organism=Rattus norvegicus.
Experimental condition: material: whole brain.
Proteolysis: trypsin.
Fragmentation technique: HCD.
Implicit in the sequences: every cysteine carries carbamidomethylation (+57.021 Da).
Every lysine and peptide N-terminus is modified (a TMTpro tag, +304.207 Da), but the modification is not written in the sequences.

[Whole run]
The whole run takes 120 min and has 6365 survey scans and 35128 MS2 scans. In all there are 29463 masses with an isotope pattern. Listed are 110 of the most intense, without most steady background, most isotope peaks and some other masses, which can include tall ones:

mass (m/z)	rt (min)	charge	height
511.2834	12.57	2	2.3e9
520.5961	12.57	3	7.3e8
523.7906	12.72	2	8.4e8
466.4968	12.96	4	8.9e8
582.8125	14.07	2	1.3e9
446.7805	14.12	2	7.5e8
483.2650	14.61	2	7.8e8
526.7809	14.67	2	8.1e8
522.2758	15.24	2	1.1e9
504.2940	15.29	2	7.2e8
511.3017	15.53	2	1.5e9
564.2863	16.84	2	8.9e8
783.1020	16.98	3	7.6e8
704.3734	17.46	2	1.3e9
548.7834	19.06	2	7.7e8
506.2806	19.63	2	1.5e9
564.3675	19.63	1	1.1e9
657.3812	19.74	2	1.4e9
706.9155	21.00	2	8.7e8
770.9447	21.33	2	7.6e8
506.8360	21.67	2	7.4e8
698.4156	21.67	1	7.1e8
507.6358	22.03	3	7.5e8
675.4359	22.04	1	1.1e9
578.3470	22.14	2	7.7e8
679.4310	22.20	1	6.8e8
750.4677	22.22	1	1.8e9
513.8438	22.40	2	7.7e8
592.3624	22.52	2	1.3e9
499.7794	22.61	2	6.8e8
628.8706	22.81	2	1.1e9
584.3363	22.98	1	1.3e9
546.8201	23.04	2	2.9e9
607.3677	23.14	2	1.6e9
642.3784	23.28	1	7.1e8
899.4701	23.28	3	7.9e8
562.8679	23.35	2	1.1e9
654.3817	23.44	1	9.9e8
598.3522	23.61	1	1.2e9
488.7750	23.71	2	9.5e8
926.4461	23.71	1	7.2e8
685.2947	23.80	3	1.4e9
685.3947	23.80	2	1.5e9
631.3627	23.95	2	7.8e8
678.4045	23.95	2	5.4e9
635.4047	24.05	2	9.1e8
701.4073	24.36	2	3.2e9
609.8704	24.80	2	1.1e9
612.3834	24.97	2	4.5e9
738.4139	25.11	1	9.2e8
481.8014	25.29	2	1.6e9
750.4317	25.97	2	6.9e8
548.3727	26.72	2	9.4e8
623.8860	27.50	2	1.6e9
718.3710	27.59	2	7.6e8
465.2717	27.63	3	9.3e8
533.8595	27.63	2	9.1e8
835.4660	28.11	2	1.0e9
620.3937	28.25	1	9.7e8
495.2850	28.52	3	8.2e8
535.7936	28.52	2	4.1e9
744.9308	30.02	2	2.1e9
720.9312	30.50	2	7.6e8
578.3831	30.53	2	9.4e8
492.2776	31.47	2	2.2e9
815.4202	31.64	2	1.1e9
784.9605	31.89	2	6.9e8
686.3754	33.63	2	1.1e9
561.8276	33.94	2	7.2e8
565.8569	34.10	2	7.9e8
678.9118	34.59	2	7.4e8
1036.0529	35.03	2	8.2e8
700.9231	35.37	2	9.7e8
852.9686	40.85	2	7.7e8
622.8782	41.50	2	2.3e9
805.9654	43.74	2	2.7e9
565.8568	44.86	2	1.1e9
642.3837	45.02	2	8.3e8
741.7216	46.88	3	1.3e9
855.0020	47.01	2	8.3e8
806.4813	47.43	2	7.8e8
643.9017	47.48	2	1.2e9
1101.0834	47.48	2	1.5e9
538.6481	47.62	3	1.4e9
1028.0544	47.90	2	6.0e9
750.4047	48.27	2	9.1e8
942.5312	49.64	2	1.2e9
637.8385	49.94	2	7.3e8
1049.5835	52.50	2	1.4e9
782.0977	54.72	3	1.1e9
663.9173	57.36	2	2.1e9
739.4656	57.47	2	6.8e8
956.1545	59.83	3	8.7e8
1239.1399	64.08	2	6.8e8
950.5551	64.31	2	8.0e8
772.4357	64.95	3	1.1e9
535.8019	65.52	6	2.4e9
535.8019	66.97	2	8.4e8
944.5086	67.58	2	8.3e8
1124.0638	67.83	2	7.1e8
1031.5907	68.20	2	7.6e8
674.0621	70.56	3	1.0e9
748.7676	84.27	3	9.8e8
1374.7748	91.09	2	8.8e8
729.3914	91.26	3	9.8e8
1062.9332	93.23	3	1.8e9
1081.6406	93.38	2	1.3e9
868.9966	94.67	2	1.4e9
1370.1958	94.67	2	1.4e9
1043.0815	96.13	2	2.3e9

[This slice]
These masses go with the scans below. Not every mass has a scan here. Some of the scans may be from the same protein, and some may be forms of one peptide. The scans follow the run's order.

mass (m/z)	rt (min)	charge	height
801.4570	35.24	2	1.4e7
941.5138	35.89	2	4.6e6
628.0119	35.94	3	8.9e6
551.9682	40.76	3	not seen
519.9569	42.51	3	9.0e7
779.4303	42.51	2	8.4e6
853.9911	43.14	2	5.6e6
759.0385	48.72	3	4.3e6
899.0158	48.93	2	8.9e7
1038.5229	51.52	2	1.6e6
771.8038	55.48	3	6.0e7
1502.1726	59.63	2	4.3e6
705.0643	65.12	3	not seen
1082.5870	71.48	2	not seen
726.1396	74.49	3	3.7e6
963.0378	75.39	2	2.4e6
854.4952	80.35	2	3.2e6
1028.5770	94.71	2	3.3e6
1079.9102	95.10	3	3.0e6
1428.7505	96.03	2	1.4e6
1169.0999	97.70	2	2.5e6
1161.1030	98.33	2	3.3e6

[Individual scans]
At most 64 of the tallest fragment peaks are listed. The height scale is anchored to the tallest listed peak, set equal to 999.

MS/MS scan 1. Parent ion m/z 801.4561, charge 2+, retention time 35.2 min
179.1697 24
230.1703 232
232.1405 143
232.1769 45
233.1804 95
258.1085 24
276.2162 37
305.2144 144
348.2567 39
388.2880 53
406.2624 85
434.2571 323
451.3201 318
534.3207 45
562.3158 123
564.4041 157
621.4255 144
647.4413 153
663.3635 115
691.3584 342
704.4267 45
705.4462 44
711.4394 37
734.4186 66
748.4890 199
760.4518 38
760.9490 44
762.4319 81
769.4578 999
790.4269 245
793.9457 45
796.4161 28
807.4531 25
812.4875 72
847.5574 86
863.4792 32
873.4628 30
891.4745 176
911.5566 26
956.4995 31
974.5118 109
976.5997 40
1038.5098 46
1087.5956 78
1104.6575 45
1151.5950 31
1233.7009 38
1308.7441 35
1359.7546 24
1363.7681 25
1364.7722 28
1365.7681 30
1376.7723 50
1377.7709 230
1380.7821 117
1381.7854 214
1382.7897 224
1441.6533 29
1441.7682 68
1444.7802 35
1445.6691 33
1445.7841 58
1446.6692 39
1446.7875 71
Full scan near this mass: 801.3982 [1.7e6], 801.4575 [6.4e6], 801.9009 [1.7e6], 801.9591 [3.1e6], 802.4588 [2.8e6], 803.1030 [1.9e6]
Marked peaks: 769.4578 [p-CH4SO^2], 691.3584 [b3], 434.2571 [b1], 451.3201 [y1], 790.4269 [b4], 748.4890 [y4-CH4SO], 891.4745 [b5], 564.4041 [y2], 647.4413 [y3-CH4SO], 305.2144 [tag ion], 562.3158 [b2], 663.3635 [a3], 974.5118 [b6-CH4SO], 847.5574 [y5-CH4SO], 406.2624 [a1], 762.4319 [a4], 1087.5956 [b7-CH4SO], 812.4875 [y4], 1038.5098 [b6], 1104.6575 [y7-CH4SO], 534.3207 [a2], 976.5997 [y6-CH4SO], 711.4394 [y3], 863.4792 [a5], 1151.5950 [b7], 873.4628 [b5-H2O], 911.5566 [y5]
Leading candidate: EQEVTM[+15.9949]LK, probability 99%
Protein: Myosin-10 (Myh11, A0A8I6A8G7)

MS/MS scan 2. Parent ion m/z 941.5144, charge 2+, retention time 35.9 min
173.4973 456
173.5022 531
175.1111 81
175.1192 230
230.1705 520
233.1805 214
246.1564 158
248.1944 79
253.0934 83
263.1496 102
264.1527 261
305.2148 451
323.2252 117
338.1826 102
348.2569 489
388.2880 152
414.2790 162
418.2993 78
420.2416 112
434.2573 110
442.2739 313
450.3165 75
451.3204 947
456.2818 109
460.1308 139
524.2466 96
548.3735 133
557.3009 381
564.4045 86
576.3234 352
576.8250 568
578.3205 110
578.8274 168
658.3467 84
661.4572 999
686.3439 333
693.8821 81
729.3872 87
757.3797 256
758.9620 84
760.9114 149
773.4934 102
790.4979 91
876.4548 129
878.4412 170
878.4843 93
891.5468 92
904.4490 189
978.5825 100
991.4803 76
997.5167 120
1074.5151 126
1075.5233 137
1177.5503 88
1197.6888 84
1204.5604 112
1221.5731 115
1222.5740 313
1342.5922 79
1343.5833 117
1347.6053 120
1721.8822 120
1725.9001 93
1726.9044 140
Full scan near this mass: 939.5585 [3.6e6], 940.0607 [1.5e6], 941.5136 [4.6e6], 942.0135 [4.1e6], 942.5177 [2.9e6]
Marked peaks: 661.4572 [y3], 451.3204 [y1], 305.2148 [tag ion], 557.3009 [b2], 686.3439 [b3], 442.2739 [b1], 757.3797 [b4], 904.4490 [b5], 414.2790 [a1], 1075.5233 [b7-H2O isotope], 876.4548 [a5], 1074.5151 [b7-H2O], 1221.5731 [b8], 978.5825 [y6], 891.5468 [y5], 790.4979 [y4], 729.3872 [a4], 564.4045 [y2], 658.3467 [a3], 991.4803 [b6]
Leading candidate: HDEAFSTEPLK, probability 99%
Protein: Kinesin-like protein KIF1A (Kif1a, F1M4A4) (or a close relative)

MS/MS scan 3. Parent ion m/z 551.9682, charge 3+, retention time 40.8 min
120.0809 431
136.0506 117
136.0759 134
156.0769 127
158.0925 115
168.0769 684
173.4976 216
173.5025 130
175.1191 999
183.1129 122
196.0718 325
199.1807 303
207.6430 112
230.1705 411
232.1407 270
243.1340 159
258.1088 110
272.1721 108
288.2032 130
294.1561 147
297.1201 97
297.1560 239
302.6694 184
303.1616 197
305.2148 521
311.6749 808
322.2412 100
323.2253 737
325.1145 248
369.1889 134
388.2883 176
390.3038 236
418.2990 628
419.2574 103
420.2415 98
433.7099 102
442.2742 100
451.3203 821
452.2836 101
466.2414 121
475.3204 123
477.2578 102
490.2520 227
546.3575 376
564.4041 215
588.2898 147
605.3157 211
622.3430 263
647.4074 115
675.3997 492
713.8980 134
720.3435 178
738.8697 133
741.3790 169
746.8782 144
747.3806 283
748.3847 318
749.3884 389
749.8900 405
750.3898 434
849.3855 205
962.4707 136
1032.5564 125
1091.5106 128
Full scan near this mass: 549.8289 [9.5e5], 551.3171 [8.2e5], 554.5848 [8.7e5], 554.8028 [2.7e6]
Marked peaks: 175.1191 [y1], 311.6749 [y4^2], 418.2990 [b1], 305.2148 [tag ion], 675.3997 [b3], 546.3575 [b2], 622.3430 [y4], 390.3038 [a1], 490.2520 [y7^2], 605.3157 [y4-NH3], 849.3855 [y6-NH3], 303.1616 [y4-NH3^2], 720.3435 [y5-NH3], 962.4707 [y7-NH3], 369.1889 [y5^2], 136.0759 [immonium Y], 1091.5106 [y8-NH3], 1032.5564 [b6], 647.4074 [a3], 158.0925 [y1-NH3], 433.7099 [y6^2], 477.2578 [y3-NH3]
Leading candidate: LQELEDQYRR, probability 99%
Protein: Kinesin-like protein KIF1A (Kif1a, F1M4A4)

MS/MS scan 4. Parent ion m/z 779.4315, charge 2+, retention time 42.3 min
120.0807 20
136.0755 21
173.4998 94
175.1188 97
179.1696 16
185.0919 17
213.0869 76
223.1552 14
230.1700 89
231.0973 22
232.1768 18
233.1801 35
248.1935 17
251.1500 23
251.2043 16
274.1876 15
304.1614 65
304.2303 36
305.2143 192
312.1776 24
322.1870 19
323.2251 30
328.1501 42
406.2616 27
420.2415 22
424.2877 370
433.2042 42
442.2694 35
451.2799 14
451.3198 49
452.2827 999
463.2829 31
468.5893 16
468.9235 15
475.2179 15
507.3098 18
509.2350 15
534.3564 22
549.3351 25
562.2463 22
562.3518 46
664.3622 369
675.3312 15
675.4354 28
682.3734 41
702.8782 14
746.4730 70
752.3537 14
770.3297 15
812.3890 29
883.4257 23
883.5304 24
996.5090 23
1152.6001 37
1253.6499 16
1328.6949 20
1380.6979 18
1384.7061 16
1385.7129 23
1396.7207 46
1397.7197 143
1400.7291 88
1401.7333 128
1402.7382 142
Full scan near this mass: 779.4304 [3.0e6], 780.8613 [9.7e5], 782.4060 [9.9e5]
Marked peaks: 305.2143 [tag ion], 175.1188 [y1], 746.4730 [b5], 304.1614 [y2], 562.3518 [b3], 433.2042 [y3], 1152.6001 [y10], 442.2694 [b6^2], 463.2829 [b2], 812.3890 [y6], 675.4354 [b4], 406.2616 [b1], 883.5304 [b6], 883.4257 [y7], 996.5090 [y8], 534.3564 [a3], 562.2463 [y4], 675.3312 [y5]
Leading candidate: TGVLAHLEEER, probability 99%
Protein: Myosin-10 (Myh11, A0A8I6A8G7)

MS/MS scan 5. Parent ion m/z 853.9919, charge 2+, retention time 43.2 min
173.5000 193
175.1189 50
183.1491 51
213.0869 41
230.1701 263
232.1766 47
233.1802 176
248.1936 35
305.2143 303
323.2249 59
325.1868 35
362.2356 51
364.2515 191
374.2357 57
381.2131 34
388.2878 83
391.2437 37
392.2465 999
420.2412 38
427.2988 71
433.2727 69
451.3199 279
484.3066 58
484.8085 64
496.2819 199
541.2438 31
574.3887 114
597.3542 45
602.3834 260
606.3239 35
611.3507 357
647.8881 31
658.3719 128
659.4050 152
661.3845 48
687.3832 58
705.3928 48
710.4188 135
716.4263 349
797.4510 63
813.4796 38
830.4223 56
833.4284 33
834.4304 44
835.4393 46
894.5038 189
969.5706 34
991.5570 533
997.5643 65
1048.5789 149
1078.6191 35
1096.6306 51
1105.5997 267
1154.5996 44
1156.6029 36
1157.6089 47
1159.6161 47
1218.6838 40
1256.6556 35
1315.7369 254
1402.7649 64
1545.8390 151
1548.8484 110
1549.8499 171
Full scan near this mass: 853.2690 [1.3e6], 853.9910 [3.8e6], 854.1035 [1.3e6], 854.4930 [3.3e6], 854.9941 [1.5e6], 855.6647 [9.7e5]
Marked peaks: 392.2465 [b1], 991.5570 [y6], 611.3507 [y2], 716.4263 [b5], 305.2143 [tag ion], 451.3199 [y1], 1105.5997 [y8], 602.3834 [b3], 1315.7369 [y10], 496.2819 [y6^2], 364.2515 [a1], 894.5038 [y5], 659.4050 [b4], 1048.5789 [y7], 710.4188 [y3], 658.3719 [y10^2], 574.3887 [a3], 997.5643 [b8], 797.4510 [y4], 1096.6306 [b9], 1218.6838 [y9], 813.4796 [b6], 1256.6556 [b10], 325.1868 [int. PLGG], 1078.6191 [b9-H2O], 381.2131 [int. PPSV], 969.5706 [a8], 541.2438 [int. PPSVC]
Leading candidate: SPLGGPPSVCK, probability 99%
Protein: 3',5'-cyclic-AMP phosphodiesterase 4A (Pde4a, P54748)

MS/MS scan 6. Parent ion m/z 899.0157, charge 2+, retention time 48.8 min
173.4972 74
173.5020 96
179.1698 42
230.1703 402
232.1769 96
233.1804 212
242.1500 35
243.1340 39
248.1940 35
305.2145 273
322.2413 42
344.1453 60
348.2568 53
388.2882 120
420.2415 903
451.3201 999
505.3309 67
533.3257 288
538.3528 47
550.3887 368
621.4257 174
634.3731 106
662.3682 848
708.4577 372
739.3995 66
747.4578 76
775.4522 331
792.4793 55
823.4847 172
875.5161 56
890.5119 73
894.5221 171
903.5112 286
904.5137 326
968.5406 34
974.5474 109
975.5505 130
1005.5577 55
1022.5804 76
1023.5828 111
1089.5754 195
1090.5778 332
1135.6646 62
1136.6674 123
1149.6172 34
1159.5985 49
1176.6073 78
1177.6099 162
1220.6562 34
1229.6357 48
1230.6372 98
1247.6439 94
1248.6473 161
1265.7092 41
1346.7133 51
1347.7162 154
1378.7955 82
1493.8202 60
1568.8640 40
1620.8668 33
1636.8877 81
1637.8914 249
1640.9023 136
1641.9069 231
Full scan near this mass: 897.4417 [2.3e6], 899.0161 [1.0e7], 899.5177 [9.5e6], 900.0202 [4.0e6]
Marked peaks: 451.3201 [y1], 420.2415 [b1], 662.3682 [b3], 708.4577 [y4], 550.3887 [y2], 775.4522 [b4], 904.5137 [b5 isotope], 533.3257 [b2], 903.5112 [b5], 305.2145 [tag ion], 1089.5754 [b7], 621.4257 [y3], 823.4847 [y5], 894.5221 [y6], 975.5505 [b6 isotope], 974.5474 [b6], 634.3731 [a3], 1247.6439 [b9], 1176.6073 [b8], 1022.5804 [y7], 747.4578 [a4], 505.3309 [a2], 1135.6646 [y8], 875.5161 [a5], 1005.5577 [y7-NH3], 1346.7133 [b10], 1229.6357 [b9-H2O], 243.1340 [int. LE], 242.1500 [int. LQ]
Leading candidate: DLELQADSAVK, probability 99%
Protein: Myosin-10 (Myh11, A0A8I6A8G7)

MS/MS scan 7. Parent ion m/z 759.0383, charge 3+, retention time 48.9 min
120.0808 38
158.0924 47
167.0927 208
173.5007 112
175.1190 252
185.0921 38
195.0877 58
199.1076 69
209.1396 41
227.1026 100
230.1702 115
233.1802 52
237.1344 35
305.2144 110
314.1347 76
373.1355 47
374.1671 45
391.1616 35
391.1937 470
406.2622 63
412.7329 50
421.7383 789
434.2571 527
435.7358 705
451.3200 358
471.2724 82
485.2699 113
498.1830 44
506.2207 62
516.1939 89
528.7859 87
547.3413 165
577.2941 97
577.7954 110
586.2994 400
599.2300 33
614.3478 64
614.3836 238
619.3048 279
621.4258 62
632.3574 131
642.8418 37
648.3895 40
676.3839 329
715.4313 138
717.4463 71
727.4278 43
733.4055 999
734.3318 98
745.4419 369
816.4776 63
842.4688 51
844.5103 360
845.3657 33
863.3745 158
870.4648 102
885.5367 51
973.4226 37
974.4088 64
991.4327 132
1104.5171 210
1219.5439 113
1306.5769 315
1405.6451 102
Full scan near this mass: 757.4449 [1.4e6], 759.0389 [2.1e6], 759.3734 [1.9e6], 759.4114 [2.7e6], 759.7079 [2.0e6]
Marked peaks: 733.4055 [b4], 435.7358 [b5^2], 434.2571 [b1], 391.1937 [y3], 586.2994 [b8^2], 676.3839 [b3], 1306.5769 [y11], 619.3048 [y5], 175.1190 [y1], 1104.5171 [y9], 167.0927 [int. GH-CO], 547.3413 [b2], 863.3745 [y7], 991.4327 [y8], 485.2699 [b6^2], 1219.5439 [y10], 305.2144 [tag ion], 577.7954 [b8-H2O^2 isotope], 870.4648 [b5], 1405.6451 [y12], 734.3318 [y6], 577.2941 [b8-H2O^2], 528.7859 [b7^2], 974.4088 [y8-NH3], 406.2622 [a1], 506.2207 [y4], 195.0877 [int. GH], 842.4688 [a5], 158.0924 [y1-NH3], 373.1355 [int. QED], 374.1671 [y3-NH3], 209.1396 [int. HV-CO], 648.3895 [a3], 642.8418 [b9^2], 973.4226 [y8-H2O], 237.1344 [int. HV], 845.3657 [y7-H2O]
Leading candidate: ELEGHVSDLQEDLDSER, probability 99%
Protein: Myosin-10 (Myh11, A0A8I6A8G7)

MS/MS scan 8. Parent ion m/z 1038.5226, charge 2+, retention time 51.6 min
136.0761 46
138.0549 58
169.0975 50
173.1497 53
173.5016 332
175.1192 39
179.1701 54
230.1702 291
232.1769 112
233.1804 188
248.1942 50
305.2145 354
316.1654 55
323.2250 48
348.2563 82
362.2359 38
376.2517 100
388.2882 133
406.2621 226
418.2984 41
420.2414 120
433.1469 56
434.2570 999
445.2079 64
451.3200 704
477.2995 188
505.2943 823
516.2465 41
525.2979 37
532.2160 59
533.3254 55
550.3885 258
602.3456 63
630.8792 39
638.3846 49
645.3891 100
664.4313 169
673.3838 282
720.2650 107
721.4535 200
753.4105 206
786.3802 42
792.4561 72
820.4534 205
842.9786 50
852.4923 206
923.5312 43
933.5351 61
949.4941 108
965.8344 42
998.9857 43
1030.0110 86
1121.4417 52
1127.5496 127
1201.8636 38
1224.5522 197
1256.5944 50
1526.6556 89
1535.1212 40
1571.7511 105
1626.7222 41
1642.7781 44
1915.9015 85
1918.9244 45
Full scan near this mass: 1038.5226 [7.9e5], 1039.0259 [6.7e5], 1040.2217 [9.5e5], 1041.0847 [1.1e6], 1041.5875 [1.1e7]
Marked peaks: 434.2570 [b1], 505.2943 [b2], 451.3200 [y1], 305.2145 [tag ion], 673.3838 [b4], 550.3885 [y2], 406.2621 [a1], 852.4923 [y5], 820.4534 [b5], 721.4535 [y4], 1224.5522 [b8], 477.2995 [a2], 664.4313 [y3], 1127.5496 [y7], 949.4941 [b6], 720.2650 [int. PAFECD], 1571.7511 [y11], 645.3891 [a4], 1526.6556 [b11], 1030.0110 [p-NH3^2], 792.4561 [a5], 445.2079 [int. PAFE], 602.3456 [b3], 316.1654 [int. PAF], 169.0975 [int. AP], 1256.5944 [y8], 1642.7781 [y12], 786.3802 [y11^2]
Leading candidate: EAPAFECDMGNVK, probability 99%
Protein: Tectonin beta-propeller repeat containing 2 (Tecpr2, A0ABK0LI88)

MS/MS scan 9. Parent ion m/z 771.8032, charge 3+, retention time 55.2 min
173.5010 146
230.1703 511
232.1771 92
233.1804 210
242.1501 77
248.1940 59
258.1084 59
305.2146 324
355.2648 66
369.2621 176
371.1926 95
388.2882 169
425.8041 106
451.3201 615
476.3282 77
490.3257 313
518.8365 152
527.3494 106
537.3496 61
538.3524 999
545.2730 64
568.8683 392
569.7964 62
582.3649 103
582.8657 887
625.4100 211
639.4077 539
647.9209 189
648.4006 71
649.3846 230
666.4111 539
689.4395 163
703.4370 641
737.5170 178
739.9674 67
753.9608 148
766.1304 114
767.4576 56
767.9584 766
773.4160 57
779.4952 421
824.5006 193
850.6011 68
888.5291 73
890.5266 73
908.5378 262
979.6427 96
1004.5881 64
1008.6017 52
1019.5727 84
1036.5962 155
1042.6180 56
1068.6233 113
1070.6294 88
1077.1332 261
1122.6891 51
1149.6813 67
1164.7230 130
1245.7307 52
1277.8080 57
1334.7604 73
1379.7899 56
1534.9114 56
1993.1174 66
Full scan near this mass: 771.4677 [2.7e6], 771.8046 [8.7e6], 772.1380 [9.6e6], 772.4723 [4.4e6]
Marked peaks: 538.3524 [y2], 582.8657 [b5^2], 767.9584 [b8^2], 703.4370 [b7^2], 451.3201 [y1], 639.4077 [b6^2], 666.4111 [y3], 779.4952 [y4], 305.2146 [tag ion], 490.3257 [b3^2], 908.5378 [y5], 649.3846 [y3-NH3], 824.5006 [b9^2], 737.5170 [b1], 369.2621 [b1^2], 1036.5962 [y6], 518.8365 [b4^2], 1164.7230 [b5], 766.1304 [p-NH3^3], 425.8041 [b2^2], 979.6427 [b3], 371.1926 [int. LQE], 1019.5727 [y6-NH3], 242.1501 [int. QL], 888.5291 [b10^2], 890.5266 [y5-H2O], 1334.7604 [y9], 648.4006 [y3-H2O], 850.6011 [b2], 1149.6813 [y7], 258.1084 [int. QE], 1277.8080 [b6], 1534.9114 [b8]
Leading candidate: KLEGQLQELQSK, probability 99%
Protein: Myosin-10 (Myh11, A0A8I6A8G7)

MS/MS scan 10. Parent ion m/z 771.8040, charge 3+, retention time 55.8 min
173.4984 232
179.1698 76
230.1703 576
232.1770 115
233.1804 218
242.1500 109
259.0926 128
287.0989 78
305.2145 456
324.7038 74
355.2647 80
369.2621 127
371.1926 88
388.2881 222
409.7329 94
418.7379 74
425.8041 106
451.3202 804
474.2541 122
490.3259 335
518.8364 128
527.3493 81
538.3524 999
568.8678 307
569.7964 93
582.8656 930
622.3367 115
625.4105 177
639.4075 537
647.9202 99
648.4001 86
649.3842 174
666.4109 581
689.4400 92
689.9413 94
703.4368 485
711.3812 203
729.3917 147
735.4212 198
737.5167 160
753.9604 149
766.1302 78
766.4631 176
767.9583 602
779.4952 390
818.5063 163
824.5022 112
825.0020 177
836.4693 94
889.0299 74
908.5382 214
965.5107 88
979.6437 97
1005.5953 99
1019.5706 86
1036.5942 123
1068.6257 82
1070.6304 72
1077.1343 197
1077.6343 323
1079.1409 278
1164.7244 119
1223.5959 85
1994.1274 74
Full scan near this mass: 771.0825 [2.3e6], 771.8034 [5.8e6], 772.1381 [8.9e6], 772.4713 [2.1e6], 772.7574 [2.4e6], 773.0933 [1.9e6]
Same precursor as scan 9. Shared peaks include scan 9's b8^2, b9^2, y1, y2, y3, y4, y5 and y6.
Marked peaks: 538.3524 [y2], 582.8656 [b5^2], 451.3202 [y1], 767.9583 [b8^2], 666.4109 [y3], 639.4075 [b6^2], 703.4368 [b7^2], 305.2145 [tag ion], 779.4952 [y4], 490.3259 [b3^2], 908.5382 [y5], 825.0020 [b9^2 isotope], 766.4631 [p-NH3^3 isotope], 649.3842 [y3-NH3], 737.5167 [b1], 518.8364 [b4^2], 369.2621 [b1^2], 1036.5942 [y6], 1164.7244 [b5], 824.5022 [b9^2], 242.1500 [int. QL], 425.8041 [b2^2], 979.6437 [b3], 371.1926 [int. LQE], 648.4001 [y3-H2O], 1019.5706 [y6-NH3], 766.1302 [p-NH3^3], 324.7038 [y3-H2O^2]
Leading candidate: KLEGQLQELQSK, probability 99%
Protein: Myosin-10 (Myh11, A0A8I6A8G7)

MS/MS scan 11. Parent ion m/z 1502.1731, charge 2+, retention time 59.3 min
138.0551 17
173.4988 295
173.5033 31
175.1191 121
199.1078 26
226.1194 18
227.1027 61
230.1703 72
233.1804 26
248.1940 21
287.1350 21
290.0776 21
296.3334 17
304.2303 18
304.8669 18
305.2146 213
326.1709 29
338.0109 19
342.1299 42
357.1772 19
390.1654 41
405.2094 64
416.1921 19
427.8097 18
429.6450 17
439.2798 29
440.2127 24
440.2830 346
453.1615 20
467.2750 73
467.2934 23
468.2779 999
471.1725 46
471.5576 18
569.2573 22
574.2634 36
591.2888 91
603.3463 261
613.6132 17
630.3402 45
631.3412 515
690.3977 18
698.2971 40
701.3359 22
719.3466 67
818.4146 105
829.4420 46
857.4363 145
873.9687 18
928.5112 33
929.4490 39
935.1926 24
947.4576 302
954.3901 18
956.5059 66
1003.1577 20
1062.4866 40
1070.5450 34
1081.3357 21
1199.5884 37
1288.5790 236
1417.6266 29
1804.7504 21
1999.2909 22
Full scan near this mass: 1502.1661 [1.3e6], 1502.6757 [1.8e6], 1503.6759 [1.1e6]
Marked peaks: 468.2779 [b1], 631.3412 [b2], 440.2830 [a1], 947.4576 [y7], 603.3463 [a2], 1288.5790 [y10], 305.2146 [tag ion], 857.4363 [b4], 175.1191 [y1], 818.4146 [y6], 591.2888 [y4], 719.3466 [y5], 956.5059 [b5], 405.2094 [y3], 227.1027 [int. PE], 471.1725 [int. EPED], 829.4420 [a4], 342.1299 [int. PED], 390.1654 [int. YPE], 1062.4866 [y8], 698.2971 [int. PEVNEE], 929.4490 [y7-H2O], 1199.5884 [b7], 574.2634 [y4-NH3], 1070.5450 [b6], 928.5112 [a5], 1417.6266 [y11], 326.1709 [int. PEV], 199.1078 [int. PE-CO], 440.2127 [int. PEVN], 701.3359 [y5-H2O], 569.2573 [int. PEVNE], 1804.7504 [y14], 287.1350 [y2-NH3], 416.1921 [int. QWT], 357.1772 [int. EVQ]
Leading candidate: YYPEVNEEEEEPEDEVQWTER, probability 99%
Protein: Kinesin-like protein KIF1A (Kif1a, F1M4A4)

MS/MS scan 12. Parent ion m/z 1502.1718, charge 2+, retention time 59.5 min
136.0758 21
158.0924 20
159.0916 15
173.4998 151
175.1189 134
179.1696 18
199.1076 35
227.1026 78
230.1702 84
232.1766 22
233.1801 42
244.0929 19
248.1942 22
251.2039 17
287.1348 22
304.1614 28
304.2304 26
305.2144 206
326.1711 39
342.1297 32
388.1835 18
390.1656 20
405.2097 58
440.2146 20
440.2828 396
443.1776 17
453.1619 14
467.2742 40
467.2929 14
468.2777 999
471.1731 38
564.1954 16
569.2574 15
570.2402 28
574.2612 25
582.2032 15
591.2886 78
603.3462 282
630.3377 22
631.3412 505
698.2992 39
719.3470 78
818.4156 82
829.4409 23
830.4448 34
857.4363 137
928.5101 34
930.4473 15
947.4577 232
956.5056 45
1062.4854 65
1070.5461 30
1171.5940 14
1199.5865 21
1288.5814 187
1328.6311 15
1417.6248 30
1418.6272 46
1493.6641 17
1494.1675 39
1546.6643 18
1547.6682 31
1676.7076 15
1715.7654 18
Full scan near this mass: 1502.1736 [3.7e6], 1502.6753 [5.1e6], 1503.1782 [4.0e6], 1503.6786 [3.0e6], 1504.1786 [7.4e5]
Same precursor as scan 11 and at about the same time. Recurring here: that scan's y3, y4, y5, y6, y7, y8, y10 and y11.
Marked peaks: 468.2777 [b1], 631.3412 [b2], 440.2828 [a1], 603.3462 [a2], 947.4577 [y7], 305.2144 [tag ion], 1288.5814 [y10], 857.4363 [b4], 175.1189 [y1], 818.4156 [y6], 227.1026 [int. PE], 591.2886 [y4], 719.3470 [y5], 1062.4854 [y8], 405.2097 [y3], 1418.6272 [y11 isotope], 956.5056 [b5], 1494.1675 [p-NH3^2 isotope], 326.1711 [int. PEV], 698.2992 [int. PEVNEE], 471.1731 [int. EPED], 199.1076 [int. PE-CO], 928.5101 [a5], 342.1297 [int. PED], 1547.6682 [y12 isotope], 1417.6248 [y11], 1070.5461 [b6], 304.1614 [y2], 570.2402 [int. PEDEV], 574.2612 [y4-NH3], 829.4409 [a4], 287.1348 [y2-NH3], 1199.5865 [b7], 136.0758 [immonium Y], 158.0924 [y1-NH3], 440.2146 [int. PEVN], 390.1656 [int. YPE], 244.0929 [int. NE], 1715.7654 [b11], 388.1835 [y3-NH3], 1546.6643 [y12], 1493.6641 [p-NH3^2], 1328.6311 [b8], 159.0916 [immonium W], 569.2574 [int. PEVNE], 1171.5940 [a7]
Leading candidate: YYPEVNEEEEEPEDEVQWTER, probability 99%
Protein: Kinesin-like protein KIF1A (Kif1a, F1M4A4)

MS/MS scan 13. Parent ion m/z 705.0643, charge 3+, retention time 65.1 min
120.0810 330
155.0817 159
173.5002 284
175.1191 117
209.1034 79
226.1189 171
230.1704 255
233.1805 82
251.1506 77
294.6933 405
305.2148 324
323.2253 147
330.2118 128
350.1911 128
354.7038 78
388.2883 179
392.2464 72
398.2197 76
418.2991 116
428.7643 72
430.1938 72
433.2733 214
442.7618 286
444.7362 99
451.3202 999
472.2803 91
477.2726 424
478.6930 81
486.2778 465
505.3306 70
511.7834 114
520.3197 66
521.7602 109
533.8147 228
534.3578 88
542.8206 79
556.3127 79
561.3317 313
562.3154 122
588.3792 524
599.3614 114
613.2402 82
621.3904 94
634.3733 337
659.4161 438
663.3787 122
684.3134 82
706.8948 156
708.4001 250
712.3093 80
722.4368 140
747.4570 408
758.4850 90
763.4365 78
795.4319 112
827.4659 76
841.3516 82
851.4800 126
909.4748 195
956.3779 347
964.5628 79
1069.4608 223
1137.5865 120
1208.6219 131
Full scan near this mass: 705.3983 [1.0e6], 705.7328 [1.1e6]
Marked peaks: 451.3202 [y1], 588.3792 [y2], 659.4161 [y3], 294.6933 [y2^2], 120.0810 [immonium F], 305.2148 [tag ion], 561.3317 [b2], 708.4001 [b3], 433.2733 [b1], 909.4748 [b5], 1208.6219 [b8], 330.2118 [y3^2], 1137.5865 [b7], 795.4319 [b4], 758.4850 [y4], 430.1938 [int. SNLD]
Leading candidate: QQFSNLDAFVAHK, probability 99%
Protein: Zinc finger protein 64 (Zfp64, A6JXQ7)

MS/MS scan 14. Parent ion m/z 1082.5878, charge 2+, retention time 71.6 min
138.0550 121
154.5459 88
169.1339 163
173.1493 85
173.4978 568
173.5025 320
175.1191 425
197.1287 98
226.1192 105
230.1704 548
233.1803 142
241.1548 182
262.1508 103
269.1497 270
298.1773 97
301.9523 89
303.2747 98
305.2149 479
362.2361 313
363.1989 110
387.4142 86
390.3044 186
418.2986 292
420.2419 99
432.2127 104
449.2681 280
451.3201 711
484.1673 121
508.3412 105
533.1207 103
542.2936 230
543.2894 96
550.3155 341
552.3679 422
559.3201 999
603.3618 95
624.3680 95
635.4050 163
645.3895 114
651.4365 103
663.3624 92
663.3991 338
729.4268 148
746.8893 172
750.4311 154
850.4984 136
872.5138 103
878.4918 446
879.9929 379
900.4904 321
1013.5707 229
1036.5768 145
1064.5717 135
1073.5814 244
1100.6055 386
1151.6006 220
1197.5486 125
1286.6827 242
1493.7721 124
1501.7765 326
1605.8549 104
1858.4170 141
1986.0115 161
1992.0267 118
Marked peaks: 559.3201 [y5], 305.2149 [tag ion], 878.4918 [b6], 175.1191 [y1], 1100.6055 [y11], 550.3155 [b3], 663.3991 [b4], 1501.7765 [y14], 900.4904 [y9], 362.2361 [b1], 449.2681 [b2], 1073.5814 [p-H2O^2], 1286.6827 [y12], 542.2936 [y5-NH3], 1013.5707 [y10], 1151.6006 [b8], 635.4050 [a4], 169.1339 [int. PV-CO], 750.4311 [b5], 729.4268 [y7], 1036.5768 [a7], 850.4984 [a6], 1064.5717 [b7], 645.3895 [b4-H2O], 363.1989 [y3], 1605.8549 [b13], 262.1508 [y2], 197.1287 [int. PV], 298.1773 [int. PVT]
Leading candidate: GSTLSQWSLGNGIPVTSR, probability 99%
Protein: Endoplasmic reticulum metallopeptidase 1 (Ermp1, Q6UPR8)

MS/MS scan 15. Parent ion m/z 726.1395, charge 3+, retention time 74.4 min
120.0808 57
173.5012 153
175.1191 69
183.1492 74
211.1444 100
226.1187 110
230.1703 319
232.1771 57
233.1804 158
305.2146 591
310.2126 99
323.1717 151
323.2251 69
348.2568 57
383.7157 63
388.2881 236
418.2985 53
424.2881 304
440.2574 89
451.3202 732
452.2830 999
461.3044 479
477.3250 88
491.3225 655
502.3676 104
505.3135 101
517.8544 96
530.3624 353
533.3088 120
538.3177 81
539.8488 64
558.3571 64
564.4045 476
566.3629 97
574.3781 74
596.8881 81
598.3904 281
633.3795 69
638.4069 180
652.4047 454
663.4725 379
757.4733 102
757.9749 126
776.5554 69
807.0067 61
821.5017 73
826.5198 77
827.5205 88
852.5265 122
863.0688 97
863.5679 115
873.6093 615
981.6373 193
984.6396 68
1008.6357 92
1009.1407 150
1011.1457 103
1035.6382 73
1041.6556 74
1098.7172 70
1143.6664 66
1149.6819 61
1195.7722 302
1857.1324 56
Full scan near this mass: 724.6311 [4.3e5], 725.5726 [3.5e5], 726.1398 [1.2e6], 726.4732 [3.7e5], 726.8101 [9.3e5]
Marked peaks: 452.2830 [b1], 451.3202 [y1], 491.3225 [b3^2], 873.6093 [y5], 305.2146 [tag ion], 564.4045 [y2], 652.4047 [b6^2], 663.4725 [y3], 530.3624 [int. PK], 424.2881 [a1], 1195.7722 [y8], 598.3904 [y8^2], 981.6373 [b3], 323.1717 [int. PPQ], 757.9749 [b8^2 isotope], 852.5265 [int. PKPPQ], 533.3088 [int. PPQPI], 863.5679 [y10^2 isotope], 226.1187 [int. PQ], 502.3676 [int. PK-CO], 757.4733 [b8^2], 211.1444 [int. PI], 310.2126 [int. PIV], 863.0688 [y10^2], 183.1492 [int. PI-CO], 1098.7172 [y7], 776.5554 [y4], 984.6396 [y6-NH3], 539.8488 [b4^2], 807.0067 [b9^2], 120.0808 [immonium F]
Leading candidate: FPKPPQPIVLK, probability 99%
Protein: Laminin subunit alpha-5 (Lama5, F1MAN8)

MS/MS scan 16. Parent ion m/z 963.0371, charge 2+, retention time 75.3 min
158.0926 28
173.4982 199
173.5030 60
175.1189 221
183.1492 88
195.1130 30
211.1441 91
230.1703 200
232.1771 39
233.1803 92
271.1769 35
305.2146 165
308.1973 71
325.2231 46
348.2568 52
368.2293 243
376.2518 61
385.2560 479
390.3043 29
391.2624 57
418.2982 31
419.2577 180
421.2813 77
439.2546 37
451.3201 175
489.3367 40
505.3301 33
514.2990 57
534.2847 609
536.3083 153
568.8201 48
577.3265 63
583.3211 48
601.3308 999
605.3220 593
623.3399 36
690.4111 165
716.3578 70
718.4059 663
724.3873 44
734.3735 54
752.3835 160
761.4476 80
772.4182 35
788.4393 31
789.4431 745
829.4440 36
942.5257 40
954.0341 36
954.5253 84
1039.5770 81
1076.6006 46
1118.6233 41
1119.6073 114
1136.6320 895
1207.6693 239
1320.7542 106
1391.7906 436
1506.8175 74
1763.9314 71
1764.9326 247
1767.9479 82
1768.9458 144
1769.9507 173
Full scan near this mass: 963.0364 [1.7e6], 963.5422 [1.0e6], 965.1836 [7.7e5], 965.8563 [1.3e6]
Marked peaks: 601.3308 [y5], 1136.6320 [y10], 789.4431 [b5], 718.4059 [b4], 534.2847 [b2], 605.3220 [b3], 385.2560 [y3], 1391.7906 [y13], 368.2293 [y3-NH3], 1207.6693 [y11], 175.1189 [y1], 419.2577 [b1], 690.4111 [a4], 305.2146 [tag ion], 536.3083 [int. PPLLD], 1119.6073 [y10-NH3], 1320.7542 [y12], 211.1441 [int. PL], 183.1492 [int. PL-CO], 954.5253 [p-NH3^2], 1039.5770 [y9], 761.4476 [a5], 421.2813 [int. PPLL], 1506.8175 [y14], 308.1973 [int. PPL], 716.3578 [y6], 577.3265 [a3], 391.2624 [a1], 514.2990 [y4], 583.3211 [y5-H2O], 568.8201 [y10^2], 1118.6233 [y10-H2O], 942.5257 [y8], 439.2546 [int. PLLD], 623.3399 [int. PPLLDS], 829.4440 [y7], 954.0341 [p-H2O^2], 772.4182 [b5-NH3], 271.1769 [y2-NH3], 195.1130 [int. PP], 158.0926 [y1-NH3]
Leading candidate: NDALAPPLLDSEPLR, probability 99%
Protein: Alpha-1,6-mannosyl-glycoprotein 2-beta-N-acetylglucosaminyltransferase (Mgat2, Q09326)

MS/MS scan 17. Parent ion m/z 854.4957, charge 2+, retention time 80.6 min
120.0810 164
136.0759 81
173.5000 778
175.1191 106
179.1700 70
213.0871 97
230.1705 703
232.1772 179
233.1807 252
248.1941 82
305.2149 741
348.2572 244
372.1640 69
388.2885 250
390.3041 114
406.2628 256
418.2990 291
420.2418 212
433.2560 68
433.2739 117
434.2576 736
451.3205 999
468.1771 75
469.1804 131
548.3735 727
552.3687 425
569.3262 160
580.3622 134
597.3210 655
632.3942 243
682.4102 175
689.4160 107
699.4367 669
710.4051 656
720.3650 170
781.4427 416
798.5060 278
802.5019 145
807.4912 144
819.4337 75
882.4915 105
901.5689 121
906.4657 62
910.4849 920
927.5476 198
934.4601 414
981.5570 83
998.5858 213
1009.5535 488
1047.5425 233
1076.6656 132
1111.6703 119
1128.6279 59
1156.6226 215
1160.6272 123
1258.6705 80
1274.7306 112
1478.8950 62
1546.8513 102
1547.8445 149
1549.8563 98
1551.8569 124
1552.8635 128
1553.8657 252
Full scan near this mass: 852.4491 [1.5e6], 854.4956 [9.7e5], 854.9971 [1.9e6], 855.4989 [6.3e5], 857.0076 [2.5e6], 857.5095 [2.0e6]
Marked peaks: 451.3205 [y1], 910.4849 [b5], 305.2149 [tag ion], 434.2576 [b1], 699.4367 [y3], 710.4051 [b3], 597.3210 [b2], 1009.5535 [b6], 552.3687 [y2], 781.4427 [b4], 798.5060 [y4], 406.2628 [a1], 1156.6226 [b7], 998.5858 [y6], 927.5476 [y5], 682.4102 [a3], 120.0810 [immonium F], 569.3262 [a2], 1111.6703 [y7], 1274.7306 [y8], 882.4915 [a5], 981.5570 [y6-NH3], 136.0759 [immonium Y], 1128.6279 [a7]
Leading candidate: EYLAEVFTK, probability 99%
Protein: ATP synthase subunit s, mitochondrial (Dmac2l, Q5XIM4)

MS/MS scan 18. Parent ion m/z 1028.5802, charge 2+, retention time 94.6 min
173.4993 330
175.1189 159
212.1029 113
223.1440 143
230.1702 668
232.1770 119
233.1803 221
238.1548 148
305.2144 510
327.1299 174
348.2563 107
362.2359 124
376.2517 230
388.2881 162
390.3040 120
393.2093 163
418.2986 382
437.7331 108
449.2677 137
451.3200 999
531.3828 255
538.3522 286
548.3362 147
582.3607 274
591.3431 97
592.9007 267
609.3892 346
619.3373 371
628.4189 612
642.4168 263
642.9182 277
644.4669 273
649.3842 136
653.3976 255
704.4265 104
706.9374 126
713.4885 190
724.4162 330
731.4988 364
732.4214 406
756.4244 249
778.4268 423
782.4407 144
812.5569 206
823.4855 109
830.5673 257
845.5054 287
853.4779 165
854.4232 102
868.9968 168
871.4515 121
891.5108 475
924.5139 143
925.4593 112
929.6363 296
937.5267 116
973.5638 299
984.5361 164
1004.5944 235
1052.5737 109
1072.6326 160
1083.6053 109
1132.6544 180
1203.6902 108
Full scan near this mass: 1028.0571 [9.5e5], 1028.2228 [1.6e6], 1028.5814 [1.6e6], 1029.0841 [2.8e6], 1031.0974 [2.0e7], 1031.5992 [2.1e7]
Marked peaks: 451.3200 [y1], 305.2144 [tag ion], 732.4214 [b4], 619.3373 [b3], 973.5638 [b6], 845.5054 [b5], 582.3607 [y2], 756.4244 [y4], 376.2517 [b1], 984.5361 [y6], 1072.6326 [b7], 871.4515 [y5], 1083.6053 [y7], 348.2563 [a1], 704.4265 [a4], 854.4232 [y5-NH3], 591.3431 [a3]
Leading candidate: ANELLQVIDSSMK, probability 99%
Protein: Anaphase-promoting complex subunit 4 (Anapc4, A0ABK0LM14)

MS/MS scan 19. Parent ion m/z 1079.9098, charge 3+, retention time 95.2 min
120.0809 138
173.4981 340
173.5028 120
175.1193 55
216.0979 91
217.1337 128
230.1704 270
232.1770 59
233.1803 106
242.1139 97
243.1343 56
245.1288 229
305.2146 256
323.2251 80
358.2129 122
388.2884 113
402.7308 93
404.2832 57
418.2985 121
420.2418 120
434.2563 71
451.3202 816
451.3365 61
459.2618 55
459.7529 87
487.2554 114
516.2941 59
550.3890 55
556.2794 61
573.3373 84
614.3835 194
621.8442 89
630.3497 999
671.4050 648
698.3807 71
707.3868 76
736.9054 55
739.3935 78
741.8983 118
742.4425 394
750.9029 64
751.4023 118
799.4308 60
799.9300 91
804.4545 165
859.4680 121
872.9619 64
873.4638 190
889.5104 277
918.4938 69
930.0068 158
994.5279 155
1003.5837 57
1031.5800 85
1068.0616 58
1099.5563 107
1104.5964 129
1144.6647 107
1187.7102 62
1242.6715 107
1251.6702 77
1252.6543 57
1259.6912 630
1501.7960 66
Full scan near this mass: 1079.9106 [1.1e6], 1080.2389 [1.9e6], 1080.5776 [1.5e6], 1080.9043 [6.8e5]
Marked peaks: 630.3497 [b8^2], 451.3202 [y1], 671.4050 [y3], 1259.6912 [b8], 742.4425 [y4], 889.5104 [y5], 305.2146 [tag ion], 245.1288 [int. PF], 614.3835 [y2], 804.4545 [b4], 120.0809 [immonium F], 1104.5964 [y7], 217.1337 [int. PF-CO], 358.2129 [int. PFL], 420.2418 [b1], 741.8983 [b11-H2O^2], 487.2554 [int. PFLE], 1242.6715 [b8-NH3], 1144.6647 [b7], 242.1139 [int. PGS], 402.7308 [b4^2], 799.9300 [b12^2 isotope], 216.0979 [int. SQ], 459.7529 [b5^2], 1031.5800 [b6], 1251.6702 [y8], 707.3868 [b10^2], 698.3807 [b10-H2O^2], 918.4938 [b5], 872.9619 [b13^2], 750.9029 [b11^2], 799.4308 [b12^2], 516.2941 [b6^2], 1003.5837 [a6], 243.1343 [int. LE]
Leading candidate: DRIDNLIDPGSPFLEFSQFAGYK, probability 99%
Protein: Methylcrotonoyl-CoA carboxylase beta chain, mitochondrial (Mccc2, Q5XIT9)

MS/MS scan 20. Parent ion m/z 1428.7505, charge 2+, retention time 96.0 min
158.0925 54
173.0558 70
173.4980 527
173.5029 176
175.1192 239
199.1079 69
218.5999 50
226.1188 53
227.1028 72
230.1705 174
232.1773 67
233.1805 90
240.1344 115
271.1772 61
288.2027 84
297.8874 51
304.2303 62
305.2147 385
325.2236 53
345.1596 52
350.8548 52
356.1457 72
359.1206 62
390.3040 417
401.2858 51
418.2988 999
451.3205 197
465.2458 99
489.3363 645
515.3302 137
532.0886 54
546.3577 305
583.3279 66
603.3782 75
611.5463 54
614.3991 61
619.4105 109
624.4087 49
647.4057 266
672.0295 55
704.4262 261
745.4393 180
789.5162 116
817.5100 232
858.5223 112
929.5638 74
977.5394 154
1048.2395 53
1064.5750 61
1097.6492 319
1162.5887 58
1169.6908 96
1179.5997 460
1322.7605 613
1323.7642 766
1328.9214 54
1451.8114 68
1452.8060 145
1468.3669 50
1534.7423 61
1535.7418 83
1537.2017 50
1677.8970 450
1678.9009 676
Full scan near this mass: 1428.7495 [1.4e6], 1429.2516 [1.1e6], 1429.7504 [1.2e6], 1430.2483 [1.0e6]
Marked peaks: 418.2988 [b1], 1323.7642 [y13 isotope], 1678.9009 [y16 isotope], 489.3363 [b2], 1322.7605 [y13], 1179.5997 [b9], 1677.8970 [y16], 390.3040 [a1], 305.2147 [tag ion], 1097.6492 [y10], 546.3577 [b3], 647.4057 [b4], 704.4262 [b5], 175.1192 [y1], 817.5100 [b6], 745.4393 [y6], 977.5394 [b7], 515.3302 [y4], 789.5162 [a6], 240.1344 [int. APA], 858.5223 [y7], 619.4105 [a4], 465.2458 [int. PGAPAA], 288.2027 [y2], 1535.7418 [b12 isotope], 929.5638 [y8], 356.1457 [int. PEE], 227.1028 [int. PE], 199.1079 [int. PE-CO], 1451.8114 [y14], 583.3279 [int. PAAIMV], 1534.7423 [b12], 271.1772 [y2-NH3], 1064.5750 [b8], 614.3991 [y5], 158.0925 [y1-NH3], 226.1188 [int. PGA], 345.1596 [int. MVN], 401.2858 [y3]
Leading candidate: LAGTGLCSDPEEPGAPAAIMVNLLR, probability 99%
Protein: NLR family member X1 (Nlrx1, Q5FVQ8)

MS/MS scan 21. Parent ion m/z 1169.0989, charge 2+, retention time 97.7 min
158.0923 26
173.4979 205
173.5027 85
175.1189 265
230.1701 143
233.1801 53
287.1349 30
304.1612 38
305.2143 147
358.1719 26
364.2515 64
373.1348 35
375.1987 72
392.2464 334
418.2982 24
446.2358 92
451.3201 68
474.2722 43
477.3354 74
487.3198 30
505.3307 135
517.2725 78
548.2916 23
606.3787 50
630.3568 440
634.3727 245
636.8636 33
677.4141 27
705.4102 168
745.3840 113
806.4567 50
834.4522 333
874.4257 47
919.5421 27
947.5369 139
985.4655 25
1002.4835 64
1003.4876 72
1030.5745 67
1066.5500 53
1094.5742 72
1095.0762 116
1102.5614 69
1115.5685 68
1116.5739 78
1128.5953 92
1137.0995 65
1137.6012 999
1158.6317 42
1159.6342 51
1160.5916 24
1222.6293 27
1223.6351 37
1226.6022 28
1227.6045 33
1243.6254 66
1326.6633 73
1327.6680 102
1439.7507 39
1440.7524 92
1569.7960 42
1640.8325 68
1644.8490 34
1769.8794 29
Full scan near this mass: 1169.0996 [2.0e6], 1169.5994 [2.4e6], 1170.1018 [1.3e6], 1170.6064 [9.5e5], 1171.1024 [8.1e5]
Marked peaks: 630.3568 [y6], 392.2464 [b1], 834.4522 [b5], 175.1189 [y1], 634.3727 [b3], 705.4102 [b4], 305.2143 [tag ion], 947.5369 [b6], 505.3307 [b2], 745.3840 [y7], 1327.6680 [y12-CH4SO isotope], 446.2358 [y4], 517.2725 [y5], 1116.5739 [y10 isotope], 477.3354 [a2], 1326.6633 [y12-CH4SO], 1094.5742 [b7], 375.1987 [y3], 1003.4876 [y9 isotope], 1115.5685 [y10], 1030.5745 [b7-CH4SO], 1243.6254 [y11], 1137.0995 [p-CH4SO^2], 364.2515 [a1], 1002.4835 [y9], 1159.6342 [b8-CH4SO isotope], 606.3787 [a3], 806.4567 [a5], 874.4257 [y8], 1158.6317 [b8-CH4SO], 1439.7507 [y13-CH4SO], 304.1612 [y2], 1223.6351 [b8 isotope], 373.1348 [int. QED], 1227.6045 [y11-NH3 isotope], 487.3198 [b2-H2O], 287.1349 [y2-NH3], 1226.6022 [y11-NH3], 1222.6293 [b8], 677.4141 [a4], 919.5421 [a6], 358.1719 [y3-NH3], 158.0923 [y1-NH3], 985.4655 [y9-NH3], 1160.5916 [p-NH3^2]
Leading candidate: SLEAELM[+15.9949]QLQEDLAAAER, probability 99%
Protein: Myosin-10 (Myh11, A0A8I6A8G7)

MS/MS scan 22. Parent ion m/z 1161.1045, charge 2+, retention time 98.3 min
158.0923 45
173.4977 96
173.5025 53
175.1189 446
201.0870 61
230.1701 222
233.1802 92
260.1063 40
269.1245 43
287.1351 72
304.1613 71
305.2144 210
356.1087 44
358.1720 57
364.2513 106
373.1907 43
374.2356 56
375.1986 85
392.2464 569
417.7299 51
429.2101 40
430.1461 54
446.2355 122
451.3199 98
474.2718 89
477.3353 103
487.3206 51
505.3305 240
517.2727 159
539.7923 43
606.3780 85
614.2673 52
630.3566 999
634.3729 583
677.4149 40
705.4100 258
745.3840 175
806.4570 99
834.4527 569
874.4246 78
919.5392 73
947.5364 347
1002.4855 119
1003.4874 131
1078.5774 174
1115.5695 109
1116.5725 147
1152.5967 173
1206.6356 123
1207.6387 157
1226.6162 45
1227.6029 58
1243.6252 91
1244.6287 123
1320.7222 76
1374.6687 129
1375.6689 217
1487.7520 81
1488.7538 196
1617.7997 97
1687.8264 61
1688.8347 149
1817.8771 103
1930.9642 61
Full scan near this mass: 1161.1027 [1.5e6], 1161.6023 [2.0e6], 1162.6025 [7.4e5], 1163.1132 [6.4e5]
Relative to scan 21, the neutral mass is about 15.99 Da lighter. Shared peaks include that scan's y4, y5, y6, y7, y8, y9, y10 and y11. Shifted by that mass: scan 21's b7 to 1078.5774, b8 to 1206.6356.
Marked peaks: 630.3566 [y6], 634.3729 [b3], 392.2464 [b1], 834.4527 [b5], 175.1189 [y1], 947.5364 [b6], 705.4100 [b4], 505.3305 [b2], 305.2144 [tag ion], 745.3840 [y7], 1078.5774 [b7], 1152.5967 [p-NH3^2], 517.2727 [y5], 1207.6387 [b8 isotope], 1116.5725 [y10 isotope], 1003.4874 [y9 isotope], 1374.6687 [y12], 1206.6356 [b8], 1244.6287 [y11 isotope], 446.2355 [y4], 1002.4855 [y9], 1115.5695 [y10], 364.2513 [a1], 477.3353 [a2], 806.4570 [a5], 1243.6252 [y11], 375.1986 [y3], 606.3780 [a3], 1487.7520 [y13], 874.4246 [y8], 919.5392 [a6], 287.1351 [y2-NH3], 304.1613 [y2], 1687.8264 [y15], 201.0870 [int. EA], 358.1720 [y3-NH3], 487.3206 [b2-H2O], 158.0923 [y1-NH3], 373.1907 [int. LMQ], 429.2101 [y4-NH3], 677.4149 [a4], 260.1063 [int. MQ]
Leading candidate: SLEAELMQLQEDLAAAER, probability 99%
Protein: Myosin-10 (Myh11, A0A8I6A8G7)

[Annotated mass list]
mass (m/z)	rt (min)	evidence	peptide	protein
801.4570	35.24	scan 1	EQEVTM[+15.9949]LK	Myh11
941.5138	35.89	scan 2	HDEAFSTEPLK	Kif1a (or a close relative)
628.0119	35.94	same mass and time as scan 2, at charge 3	HDEAFSTEPLK	Kif1a (or a close relative)
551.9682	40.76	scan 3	LQELEDQYRR	Kif1a
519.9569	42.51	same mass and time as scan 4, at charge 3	TGVLAHLEEER	Myh11
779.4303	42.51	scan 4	TGVLAHLEEER	Myh11
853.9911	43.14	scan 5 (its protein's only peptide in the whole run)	SPLGGPPSVCK	Pde4a (rests on one peptide)
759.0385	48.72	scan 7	ELEGHVSDLQEDLDSER	Myh11
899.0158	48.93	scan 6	DLELQADSAVK	Myh11
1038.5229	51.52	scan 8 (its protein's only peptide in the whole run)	EAPAFECDMGNVK	Tecpr2 (rests on one peptide)
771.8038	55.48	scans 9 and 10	KLEGQLQELQSK	Myh11
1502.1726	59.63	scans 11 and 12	YYPEVNEEEEEPEDEVQWTER	Kif1a
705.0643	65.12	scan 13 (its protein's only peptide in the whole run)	QQFSNLDAFVAHK	Zfp64 (rests on one peptide)
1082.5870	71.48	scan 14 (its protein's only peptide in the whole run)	GSTLSQWSLGNGIPVTSR	Ermp1 (rests on one peptide)
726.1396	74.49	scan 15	FPKPPQPIVLK	Lama5
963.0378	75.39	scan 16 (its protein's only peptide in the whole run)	NDALAPPLLDSEPLR	Mgat2 (rests on one peptide)
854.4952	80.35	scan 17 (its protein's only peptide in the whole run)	EYLAEVFTK	Dmac2l (rests on one peptide)
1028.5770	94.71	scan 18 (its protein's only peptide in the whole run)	ANELLQVIDSSMK	Anapc4 (rests on one peptide)
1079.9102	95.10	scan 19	DRIDNLIDPGSPFLEFSQFAGYK	Mccc2
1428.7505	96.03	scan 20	LAGTGLCSDPEEPGAPAAIMVNLLR	Nlrx1
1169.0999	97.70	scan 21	SLEAELM[+15.9949]QLQEDLAAAER	Myh11
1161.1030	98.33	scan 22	SLEAELMQLQEDLAAAER	Myh11

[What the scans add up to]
- Scans 1, 4, 6, 7, 9, 10, 21 and 22: 6 peptides of Myosin-10 (Myh11, A0A8I6A8G7). These scans cover residues 771-781, 1114-1130, 1172-1179, 1255-1266, 1627-1637 and 1683-1700 of its 1971 residues.
- Scans 2, 3, 11 and 12: 3 peptides of Kinesin-like protein KIF1A (Kif1a, F1M4A4). These scans cover residues 651-660, 691-711 and 1037-1047 of its 1707 residues. 1 of the peptides could also come from a close relative.